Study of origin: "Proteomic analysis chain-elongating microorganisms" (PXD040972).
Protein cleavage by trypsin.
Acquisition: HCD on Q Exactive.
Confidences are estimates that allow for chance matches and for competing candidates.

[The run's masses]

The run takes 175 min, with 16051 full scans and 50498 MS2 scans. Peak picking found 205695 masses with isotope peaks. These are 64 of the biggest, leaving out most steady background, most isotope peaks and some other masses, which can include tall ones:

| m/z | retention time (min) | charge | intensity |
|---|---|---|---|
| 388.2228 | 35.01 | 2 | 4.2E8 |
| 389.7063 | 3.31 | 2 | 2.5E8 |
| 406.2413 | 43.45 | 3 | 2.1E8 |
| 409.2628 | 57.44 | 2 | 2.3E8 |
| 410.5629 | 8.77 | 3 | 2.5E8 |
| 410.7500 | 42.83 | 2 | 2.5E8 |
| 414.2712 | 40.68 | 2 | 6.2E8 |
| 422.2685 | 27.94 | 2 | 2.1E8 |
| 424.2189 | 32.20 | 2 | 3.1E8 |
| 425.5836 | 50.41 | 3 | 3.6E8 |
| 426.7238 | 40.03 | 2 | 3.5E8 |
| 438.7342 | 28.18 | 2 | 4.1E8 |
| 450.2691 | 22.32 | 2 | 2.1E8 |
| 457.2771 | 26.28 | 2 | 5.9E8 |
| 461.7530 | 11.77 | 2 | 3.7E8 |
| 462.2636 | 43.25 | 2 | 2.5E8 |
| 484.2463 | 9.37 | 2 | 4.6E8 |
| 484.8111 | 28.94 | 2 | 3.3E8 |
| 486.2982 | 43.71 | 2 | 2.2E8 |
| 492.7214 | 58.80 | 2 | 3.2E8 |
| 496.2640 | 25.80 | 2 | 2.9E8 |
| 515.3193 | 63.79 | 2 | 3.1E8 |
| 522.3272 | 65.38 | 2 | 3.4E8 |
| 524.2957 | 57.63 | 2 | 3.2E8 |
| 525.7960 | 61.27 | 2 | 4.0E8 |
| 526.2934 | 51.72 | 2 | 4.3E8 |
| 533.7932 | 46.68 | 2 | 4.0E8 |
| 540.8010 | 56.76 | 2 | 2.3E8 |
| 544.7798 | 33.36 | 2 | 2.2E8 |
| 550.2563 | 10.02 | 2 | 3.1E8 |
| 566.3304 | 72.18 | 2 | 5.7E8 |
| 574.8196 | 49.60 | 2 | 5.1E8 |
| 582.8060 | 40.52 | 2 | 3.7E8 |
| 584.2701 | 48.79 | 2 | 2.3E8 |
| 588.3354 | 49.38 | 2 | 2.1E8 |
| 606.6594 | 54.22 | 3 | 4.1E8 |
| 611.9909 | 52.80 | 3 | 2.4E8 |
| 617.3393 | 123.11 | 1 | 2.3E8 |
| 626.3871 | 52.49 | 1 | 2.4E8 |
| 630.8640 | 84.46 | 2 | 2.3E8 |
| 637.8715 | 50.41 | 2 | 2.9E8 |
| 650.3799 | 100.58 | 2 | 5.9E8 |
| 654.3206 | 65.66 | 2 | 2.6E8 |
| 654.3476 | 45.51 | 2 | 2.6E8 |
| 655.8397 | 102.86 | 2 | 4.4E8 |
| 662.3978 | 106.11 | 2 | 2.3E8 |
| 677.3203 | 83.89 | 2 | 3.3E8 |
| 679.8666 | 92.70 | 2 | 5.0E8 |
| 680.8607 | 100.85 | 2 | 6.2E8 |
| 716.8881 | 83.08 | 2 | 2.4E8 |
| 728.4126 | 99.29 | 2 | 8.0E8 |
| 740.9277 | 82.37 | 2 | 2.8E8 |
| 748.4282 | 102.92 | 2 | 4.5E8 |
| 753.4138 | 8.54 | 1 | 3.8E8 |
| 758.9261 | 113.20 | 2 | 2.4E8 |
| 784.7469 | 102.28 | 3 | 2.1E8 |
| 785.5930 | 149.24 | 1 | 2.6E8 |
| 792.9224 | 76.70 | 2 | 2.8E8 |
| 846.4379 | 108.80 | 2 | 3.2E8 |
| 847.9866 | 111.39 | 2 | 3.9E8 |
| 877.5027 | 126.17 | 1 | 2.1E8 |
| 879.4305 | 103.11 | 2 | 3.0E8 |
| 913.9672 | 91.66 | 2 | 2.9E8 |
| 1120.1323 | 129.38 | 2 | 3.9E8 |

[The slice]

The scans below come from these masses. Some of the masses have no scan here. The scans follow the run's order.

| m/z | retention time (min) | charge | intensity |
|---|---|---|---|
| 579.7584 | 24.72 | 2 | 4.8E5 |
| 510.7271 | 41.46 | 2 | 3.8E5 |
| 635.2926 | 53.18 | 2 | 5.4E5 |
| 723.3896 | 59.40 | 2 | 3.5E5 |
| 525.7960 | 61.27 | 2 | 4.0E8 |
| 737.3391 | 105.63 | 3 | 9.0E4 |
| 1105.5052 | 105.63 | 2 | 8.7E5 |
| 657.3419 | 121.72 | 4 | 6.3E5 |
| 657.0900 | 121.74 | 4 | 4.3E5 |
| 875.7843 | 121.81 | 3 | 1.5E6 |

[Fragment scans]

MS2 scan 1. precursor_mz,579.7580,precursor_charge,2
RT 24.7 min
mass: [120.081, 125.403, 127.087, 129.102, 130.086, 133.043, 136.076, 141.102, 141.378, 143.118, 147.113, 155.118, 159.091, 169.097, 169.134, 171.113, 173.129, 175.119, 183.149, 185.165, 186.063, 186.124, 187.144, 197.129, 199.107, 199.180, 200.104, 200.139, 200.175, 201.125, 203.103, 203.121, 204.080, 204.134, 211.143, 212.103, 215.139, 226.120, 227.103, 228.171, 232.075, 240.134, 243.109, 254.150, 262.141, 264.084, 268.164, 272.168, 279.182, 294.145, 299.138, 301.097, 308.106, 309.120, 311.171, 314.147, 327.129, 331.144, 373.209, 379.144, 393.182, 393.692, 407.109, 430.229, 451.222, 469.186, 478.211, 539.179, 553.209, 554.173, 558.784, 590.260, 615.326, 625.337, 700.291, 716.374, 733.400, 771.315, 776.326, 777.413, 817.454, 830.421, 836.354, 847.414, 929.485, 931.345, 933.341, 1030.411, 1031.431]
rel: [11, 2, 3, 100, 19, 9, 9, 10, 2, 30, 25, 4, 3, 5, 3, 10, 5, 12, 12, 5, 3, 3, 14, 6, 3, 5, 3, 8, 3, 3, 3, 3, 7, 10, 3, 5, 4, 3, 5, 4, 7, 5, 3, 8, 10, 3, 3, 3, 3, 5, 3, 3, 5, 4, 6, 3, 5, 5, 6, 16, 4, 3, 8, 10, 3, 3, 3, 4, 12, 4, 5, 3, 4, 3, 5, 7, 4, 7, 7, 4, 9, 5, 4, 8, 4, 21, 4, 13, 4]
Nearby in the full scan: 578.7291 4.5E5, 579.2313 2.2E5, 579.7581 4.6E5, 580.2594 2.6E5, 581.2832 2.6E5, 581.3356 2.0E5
Labelled peaks: 147.113 y1; 262.141 y2; 393.182 y3; 553.209 y4; 700.291 y5; 771.315 y6; 931.345 y7; 1030.411 y8; 228.171 b2; 129.102 y1-18; 130.086 y1-17; 211.143 b2-17; 200.175 a2; 331.144 internal-VC[+57.0215]A; 379.144 internal-C[+57.0215]AF; 407.109 internal-C[+57.0215]MD; 478.211 internal-VC[+57.0215]AF; 554.173 internal-FC[+57.0215]MD; 120.081 imm. F; 133.043 imm. C(cam)
Top hit: KVC[+57.0215]AFC[+57.0215]MDK, probability 0.99

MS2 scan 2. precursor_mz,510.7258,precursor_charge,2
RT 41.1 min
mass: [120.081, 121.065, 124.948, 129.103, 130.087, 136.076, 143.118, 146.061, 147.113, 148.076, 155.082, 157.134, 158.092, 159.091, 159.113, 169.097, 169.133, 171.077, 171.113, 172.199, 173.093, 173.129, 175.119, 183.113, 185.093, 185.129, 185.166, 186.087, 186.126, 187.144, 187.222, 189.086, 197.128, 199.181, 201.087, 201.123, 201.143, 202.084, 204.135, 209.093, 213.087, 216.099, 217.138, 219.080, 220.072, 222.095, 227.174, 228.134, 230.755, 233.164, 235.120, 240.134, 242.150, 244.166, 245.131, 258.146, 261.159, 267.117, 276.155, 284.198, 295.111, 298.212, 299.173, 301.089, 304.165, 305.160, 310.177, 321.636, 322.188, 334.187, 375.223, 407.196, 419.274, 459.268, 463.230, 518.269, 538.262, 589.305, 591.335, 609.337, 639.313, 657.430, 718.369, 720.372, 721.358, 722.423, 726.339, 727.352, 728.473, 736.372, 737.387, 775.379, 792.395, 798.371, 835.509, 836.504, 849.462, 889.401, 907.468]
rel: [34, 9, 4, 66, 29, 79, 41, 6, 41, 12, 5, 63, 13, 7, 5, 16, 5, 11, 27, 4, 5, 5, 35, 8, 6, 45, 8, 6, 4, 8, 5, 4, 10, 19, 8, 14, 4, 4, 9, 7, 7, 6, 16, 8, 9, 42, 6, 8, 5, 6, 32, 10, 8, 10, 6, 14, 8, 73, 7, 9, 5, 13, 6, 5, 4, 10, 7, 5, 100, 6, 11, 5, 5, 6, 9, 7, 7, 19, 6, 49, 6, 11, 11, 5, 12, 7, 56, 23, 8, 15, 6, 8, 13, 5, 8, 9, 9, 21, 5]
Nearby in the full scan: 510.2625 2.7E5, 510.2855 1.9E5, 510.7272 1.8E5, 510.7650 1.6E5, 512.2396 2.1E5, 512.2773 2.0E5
Labelled peaks: 175.119 y1; 322.188 y2; 538.262 y4; 639.313 y5; 726.339 y6; 889.401 y7; 295.111 b2; 158.092 y1-17; 305.160 y2-17; 267.117 a2; 120.081 imm. F; 136.076 imm. Y
Top hit: MYSTTDFR, probability 0.99

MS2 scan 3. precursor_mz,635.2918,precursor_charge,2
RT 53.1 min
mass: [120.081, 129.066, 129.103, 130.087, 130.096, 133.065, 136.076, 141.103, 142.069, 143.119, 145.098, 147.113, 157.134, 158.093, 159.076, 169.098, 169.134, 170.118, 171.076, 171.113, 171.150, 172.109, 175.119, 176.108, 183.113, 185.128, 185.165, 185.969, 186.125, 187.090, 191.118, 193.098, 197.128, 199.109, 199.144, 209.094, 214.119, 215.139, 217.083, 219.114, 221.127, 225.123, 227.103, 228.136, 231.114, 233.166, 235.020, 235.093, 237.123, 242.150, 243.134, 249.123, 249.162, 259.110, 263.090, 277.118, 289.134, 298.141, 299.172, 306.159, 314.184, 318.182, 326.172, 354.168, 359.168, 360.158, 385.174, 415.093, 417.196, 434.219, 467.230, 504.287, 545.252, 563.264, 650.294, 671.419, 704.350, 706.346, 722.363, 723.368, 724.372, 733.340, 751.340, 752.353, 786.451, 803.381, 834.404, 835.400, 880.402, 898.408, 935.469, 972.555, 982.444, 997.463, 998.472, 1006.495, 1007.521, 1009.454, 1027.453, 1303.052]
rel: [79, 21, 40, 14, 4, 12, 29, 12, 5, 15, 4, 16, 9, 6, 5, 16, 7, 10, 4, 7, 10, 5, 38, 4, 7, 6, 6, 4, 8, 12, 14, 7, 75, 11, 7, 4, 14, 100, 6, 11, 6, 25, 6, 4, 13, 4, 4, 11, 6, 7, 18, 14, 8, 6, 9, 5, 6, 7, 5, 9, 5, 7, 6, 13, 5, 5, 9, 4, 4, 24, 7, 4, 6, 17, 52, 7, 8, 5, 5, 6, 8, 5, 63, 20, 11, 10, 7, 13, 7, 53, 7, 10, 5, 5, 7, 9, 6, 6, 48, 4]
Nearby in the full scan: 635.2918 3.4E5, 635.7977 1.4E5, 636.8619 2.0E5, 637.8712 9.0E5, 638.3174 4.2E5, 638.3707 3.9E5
Labelled peaks: 175.119 y1; 306.159 y2; 434.219 y3; 563.264 y4; 650.294 y5; 751.340 y6; 898.408 y7; 1027.453 y8; 243.134 b2; 158.093 y1-17; 289.134 y2-17; 417.196 y3-17; 545.252 y4-18; 880.402 y7-18; 225.123 b2-18; 354.168 b3-18; 215.139 a2; 217.083 internal-SE; 221.127 internal-FT-28; 231.114 internal-FT-18; 249.123 internal-FT; 259.110 internal-EF-18; 277.118 internal-EF; 120.081 imm. F
Top hit: EIEFTSEQMR, probability 0.99

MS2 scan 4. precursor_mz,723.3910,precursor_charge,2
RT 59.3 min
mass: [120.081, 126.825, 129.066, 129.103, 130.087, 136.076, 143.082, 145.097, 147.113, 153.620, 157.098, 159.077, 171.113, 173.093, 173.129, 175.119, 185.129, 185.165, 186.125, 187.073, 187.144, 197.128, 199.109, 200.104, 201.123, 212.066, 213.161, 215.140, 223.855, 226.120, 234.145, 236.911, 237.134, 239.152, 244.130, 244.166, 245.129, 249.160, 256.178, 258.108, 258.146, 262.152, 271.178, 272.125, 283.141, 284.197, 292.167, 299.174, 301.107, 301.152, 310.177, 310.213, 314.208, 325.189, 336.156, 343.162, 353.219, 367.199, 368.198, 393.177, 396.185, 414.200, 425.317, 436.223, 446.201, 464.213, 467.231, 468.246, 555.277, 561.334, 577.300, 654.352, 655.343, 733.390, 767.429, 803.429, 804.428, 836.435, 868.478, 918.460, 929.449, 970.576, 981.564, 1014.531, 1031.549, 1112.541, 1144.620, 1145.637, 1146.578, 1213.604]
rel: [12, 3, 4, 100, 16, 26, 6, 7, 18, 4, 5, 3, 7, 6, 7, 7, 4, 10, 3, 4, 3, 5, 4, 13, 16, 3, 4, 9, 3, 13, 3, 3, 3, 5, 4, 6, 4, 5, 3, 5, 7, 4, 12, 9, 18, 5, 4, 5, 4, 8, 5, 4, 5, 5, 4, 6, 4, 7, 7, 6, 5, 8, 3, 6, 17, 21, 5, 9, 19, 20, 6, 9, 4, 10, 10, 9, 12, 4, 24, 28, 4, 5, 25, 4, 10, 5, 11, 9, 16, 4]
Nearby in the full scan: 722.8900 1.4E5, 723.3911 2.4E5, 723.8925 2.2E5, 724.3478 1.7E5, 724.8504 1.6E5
Labelled peaks: 147.113 y1; 310.177 y2; 367.199 y3; 468.246 y4; 555.277 y5; 654.352 y6; 767.429 y7; 868.478 y8; 981.564 y9; 1144.620 y10; 301.152 b3; 464.213 b4; 577.300 b5; 129.103 y1-18; 130.087 y1-17; 292.167 y2-18; 283.141 b3-18; 446.201 b4-18; 436.223 a4; 314.208 internal-TLV; 136.076 imm. Y
Top hit: GDKYITLVSTGYK with an M+1 precursor, probability 0.99

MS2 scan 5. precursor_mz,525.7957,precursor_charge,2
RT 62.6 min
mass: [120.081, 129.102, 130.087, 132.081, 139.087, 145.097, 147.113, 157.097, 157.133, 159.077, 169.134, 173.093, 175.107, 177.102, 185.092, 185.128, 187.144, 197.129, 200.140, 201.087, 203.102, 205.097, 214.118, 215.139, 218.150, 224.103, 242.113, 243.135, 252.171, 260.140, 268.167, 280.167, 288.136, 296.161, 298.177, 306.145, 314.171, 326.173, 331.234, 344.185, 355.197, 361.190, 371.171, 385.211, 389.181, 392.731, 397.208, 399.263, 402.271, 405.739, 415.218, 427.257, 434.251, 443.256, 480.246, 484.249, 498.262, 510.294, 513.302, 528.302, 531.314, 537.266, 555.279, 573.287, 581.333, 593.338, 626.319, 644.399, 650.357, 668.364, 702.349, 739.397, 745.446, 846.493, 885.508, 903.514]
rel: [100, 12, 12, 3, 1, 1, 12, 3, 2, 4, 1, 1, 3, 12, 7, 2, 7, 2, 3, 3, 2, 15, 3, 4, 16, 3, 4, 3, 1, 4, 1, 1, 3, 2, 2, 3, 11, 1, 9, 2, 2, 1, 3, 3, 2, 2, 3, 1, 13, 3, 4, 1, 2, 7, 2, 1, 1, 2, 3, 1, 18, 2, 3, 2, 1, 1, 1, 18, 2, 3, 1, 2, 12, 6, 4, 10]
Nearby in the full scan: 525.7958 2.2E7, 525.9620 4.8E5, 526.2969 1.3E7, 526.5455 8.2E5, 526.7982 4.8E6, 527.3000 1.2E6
Labelled peaks: 147.113 y1; 218.150 y2; 331.234 y3; 402.271 y4; 531.314 y5; 644.399 y6; 745.446 y7; 846.493 y8; 903.514 y9; 205.097 b2; 306.145 b3; 129.102 y1-18; 130.087 y1-17; 200.140 y2-18; 513.302 y5-18; 885.508 y9-18; 443.256 y9-18^2; 288.136 b3-18; 389.181 b4-18; 702.349 b7-18; 177.102 a2; 157.133 internal-AL-28; 159.077 internal-GT; 173.093 internal-EA-28; 175.107 internal-TT-28; 185.092 internal-TT-18; 185.128 internal-AL; 187.144 internal-TI-28; 197.129 internal-TI-18; 201.087 internal-EA; 203.102 internal-TT; 215.139 internal-TI; 243.135 internal-IE; 296.161 internal-IEA-18; 314.171 internal-IEA; 326.173 internal-TIE-18; 344.185 internal-TIE; 385.211 internal-EALA; 415.218 internal-TIEA; 427.257 internal-IEAL; 120.081 imm. F
Top hit: FGTTIEALAK, probability 0.99

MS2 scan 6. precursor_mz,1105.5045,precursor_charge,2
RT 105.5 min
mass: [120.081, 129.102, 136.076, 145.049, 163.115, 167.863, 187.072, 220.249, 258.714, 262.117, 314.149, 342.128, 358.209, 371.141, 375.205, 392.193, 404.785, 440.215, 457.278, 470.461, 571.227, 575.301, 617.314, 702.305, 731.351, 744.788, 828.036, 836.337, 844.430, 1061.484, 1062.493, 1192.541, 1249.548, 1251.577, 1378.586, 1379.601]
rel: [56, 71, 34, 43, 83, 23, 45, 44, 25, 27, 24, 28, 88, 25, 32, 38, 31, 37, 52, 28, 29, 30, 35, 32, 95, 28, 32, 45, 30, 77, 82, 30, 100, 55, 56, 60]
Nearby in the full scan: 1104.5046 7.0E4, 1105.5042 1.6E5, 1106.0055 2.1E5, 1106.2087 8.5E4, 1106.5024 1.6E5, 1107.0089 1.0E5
Labelled peaks: 358.209 y4; 457.278 y5; 617.314 y6; 731.351 y8; 844.430 y9; 1061.484 y11; 1192.541 y12; 1249.548 y13; 1378.586 y14; 187.072 b2; 129.102 y1-18; 440.215 b5-18; 702.305 b7-17; 262.117 internal-NF; 375.205 internal-NFI; 120.081 imm. F; 1062.493 y11+i; 1379.601 y14+i
Top hit: GEISANFIEGMGC[+57.0215]IGGC[+57.0215]VGGPK, probability 0.90

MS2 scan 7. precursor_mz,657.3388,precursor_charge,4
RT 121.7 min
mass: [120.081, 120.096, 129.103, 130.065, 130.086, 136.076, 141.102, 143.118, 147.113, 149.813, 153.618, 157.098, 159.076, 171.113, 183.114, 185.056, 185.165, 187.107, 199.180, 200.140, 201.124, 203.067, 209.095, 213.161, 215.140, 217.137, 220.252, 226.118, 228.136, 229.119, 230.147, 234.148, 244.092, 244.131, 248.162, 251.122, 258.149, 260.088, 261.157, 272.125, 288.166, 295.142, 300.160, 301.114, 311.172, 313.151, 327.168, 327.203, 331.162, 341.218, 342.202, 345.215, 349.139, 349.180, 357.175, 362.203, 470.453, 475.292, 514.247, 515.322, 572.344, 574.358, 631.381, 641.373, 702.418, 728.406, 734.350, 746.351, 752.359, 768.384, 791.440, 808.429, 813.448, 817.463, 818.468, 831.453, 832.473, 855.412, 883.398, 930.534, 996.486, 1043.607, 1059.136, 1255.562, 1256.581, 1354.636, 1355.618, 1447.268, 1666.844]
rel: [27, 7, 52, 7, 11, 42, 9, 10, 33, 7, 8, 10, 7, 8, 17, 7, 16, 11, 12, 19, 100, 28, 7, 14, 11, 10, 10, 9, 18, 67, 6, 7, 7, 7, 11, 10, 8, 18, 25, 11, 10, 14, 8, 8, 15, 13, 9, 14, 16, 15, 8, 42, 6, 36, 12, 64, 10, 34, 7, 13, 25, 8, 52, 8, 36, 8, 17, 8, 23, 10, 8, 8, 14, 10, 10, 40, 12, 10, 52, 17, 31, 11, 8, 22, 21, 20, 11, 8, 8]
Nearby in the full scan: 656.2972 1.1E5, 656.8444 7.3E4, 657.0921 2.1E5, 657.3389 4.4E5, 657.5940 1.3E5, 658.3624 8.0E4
Labelled peaks: 147.113 y1; 261.157 y2; 362.203 y3; 475.292 y4; 574.358 y5; 631.381 y6; 702.418 y7; 831.453 y8; 930.534 y9; 1043.607 y10; 229.119 b2; 752.359 b7; 883.398 b8; 996.486 b9; 1255.562 b12; 1354.636 b13; 129.103 y1-18; 130.086 y1-17; 244.131 y2-17; 813.448 y8-18; 734.350 b7-18; 201.124 a2; 258.149 a3; 143.118 internal-LG-28; 157.098 internal-GV; 171.113 internal-LG; 185.056 internal-SD-18; 185.165 internal-LV-28; 203.067 internal-SD; 213.161 internal-LV; 215.140 internal-IT; 228.136 internal-AGV; 260.088 internal-SDG; 272.125 internal-DGV; 341.218 internal-AGVI; 342.202 internal-VEL; 357.175 internal-VEAG
Top hit: DLGIHSEMISDGVVELVEAGVITNK with an M+1 precursor, probability 0.99

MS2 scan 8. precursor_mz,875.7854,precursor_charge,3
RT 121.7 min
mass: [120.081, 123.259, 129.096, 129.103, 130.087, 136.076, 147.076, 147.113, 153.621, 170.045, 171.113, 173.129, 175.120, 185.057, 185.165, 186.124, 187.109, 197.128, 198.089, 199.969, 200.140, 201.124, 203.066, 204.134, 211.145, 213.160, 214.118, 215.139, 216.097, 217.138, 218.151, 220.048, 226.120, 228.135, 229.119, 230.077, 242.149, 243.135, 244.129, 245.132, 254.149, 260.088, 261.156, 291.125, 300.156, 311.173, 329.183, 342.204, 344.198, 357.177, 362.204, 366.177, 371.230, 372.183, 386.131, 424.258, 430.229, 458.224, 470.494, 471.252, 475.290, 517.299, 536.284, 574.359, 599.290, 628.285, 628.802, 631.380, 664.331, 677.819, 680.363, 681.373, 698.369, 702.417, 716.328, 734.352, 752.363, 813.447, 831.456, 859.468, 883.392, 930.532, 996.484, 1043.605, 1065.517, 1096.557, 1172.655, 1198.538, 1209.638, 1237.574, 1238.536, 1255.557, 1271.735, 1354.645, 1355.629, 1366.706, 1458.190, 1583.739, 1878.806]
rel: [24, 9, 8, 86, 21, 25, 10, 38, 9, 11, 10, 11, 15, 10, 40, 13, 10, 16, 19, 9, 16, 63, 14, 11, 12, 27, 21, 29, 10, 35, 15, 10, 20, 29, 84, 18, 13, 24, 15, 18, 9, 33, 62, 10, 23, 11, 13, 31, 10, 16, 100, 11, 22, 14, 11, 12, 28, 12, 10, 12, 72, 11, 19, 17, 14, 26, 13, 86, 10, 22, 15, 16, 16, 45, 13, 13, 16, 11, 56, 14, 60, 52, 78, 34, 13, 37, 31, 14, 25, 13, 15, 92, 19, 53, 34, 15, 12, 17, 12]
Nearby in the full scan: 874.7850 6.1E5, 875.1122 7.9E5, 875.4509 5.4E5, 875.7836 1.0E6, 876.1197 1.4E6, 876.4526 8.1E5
Labelled peaks: 147.113 y1; 261.156 y2; 362.204 y3; 475.290 y4; 574.359 y5; 631.380 y6; 702.417 y7; 831.456 y8; 930.532 y9; 1043.605 y10; 1172.655 y11; 1271.735 y12; 229.119 b2; 536.284 b5; 752.363 b7; 883.392 b8; 996.484 b9; 1198.538 b11; 1255.557 b12; 628.285 b12^2; 1354.645 b13; 677.819 b13^2; 129.103 y1-18; 130.087 y1-17; 244.129 y2-17; 344.198 y3-18; 813.447 y8-18; 734.352 b7-18; 1065.517 b10-18; 1237.574 b12-18; 201.124 a2; 171.113 internal-LG; 185.057 internal-SD-18; 185.165 internal-LV-28; 197.128 internal-IT-18; 198.089 internal-TN-18; 203.066 internal-SD; 213.160 internal-LV; 215.139 internal-IT; 216.097 internal-TN; 217.138 internal-MI-28; 228.135 internal-AGV; 243.135 internal-EL; 245.132 internal-MI; 260.088 internal-SDG; 300.156 internal-VEA; 311.173 internal-ITN-18; 329.183 internal-ITN; 342.204 internal-VEL; 357.177 internal-VEAG; 371.230 internal-GVIT
Top hit: DLGIHSEMISDGVVELVEAGVITNK, probability 0.99

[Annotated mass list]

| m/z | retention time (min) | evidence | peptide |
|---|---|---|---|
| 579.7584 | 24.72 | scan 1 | KVC[+57.0215]AFC[+57.0215]MDK |
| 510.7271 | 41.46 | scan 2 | MYSTTDFR |
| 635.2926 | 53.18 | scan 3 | EIEFTSEQMR |
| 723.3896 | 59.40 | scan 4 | GDKYITLVSTGYK with an M+1 precursor |
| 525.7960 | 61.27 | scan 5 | FGTTIEALAK |
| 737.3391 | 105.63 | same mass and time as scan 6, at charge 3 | GEISANFIEGMGC[+57.0215]IGGC[+57.0215]VGGPK |
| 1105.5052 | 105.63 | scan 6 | GEISANFIEGMGC[+57.0215]IGGC[+57.0215]VGGPK |
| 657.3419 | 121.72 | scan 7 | DLGIHSEMISDGVVELVEAGVITNK with an M+1 precursor |
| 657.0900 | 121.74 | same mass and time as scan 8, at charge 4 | DLGIHSEMISDGVVELVEAGVITNK |
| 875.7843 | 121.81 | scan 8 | DLGIHSEMISDGVVELVEAGVITNK |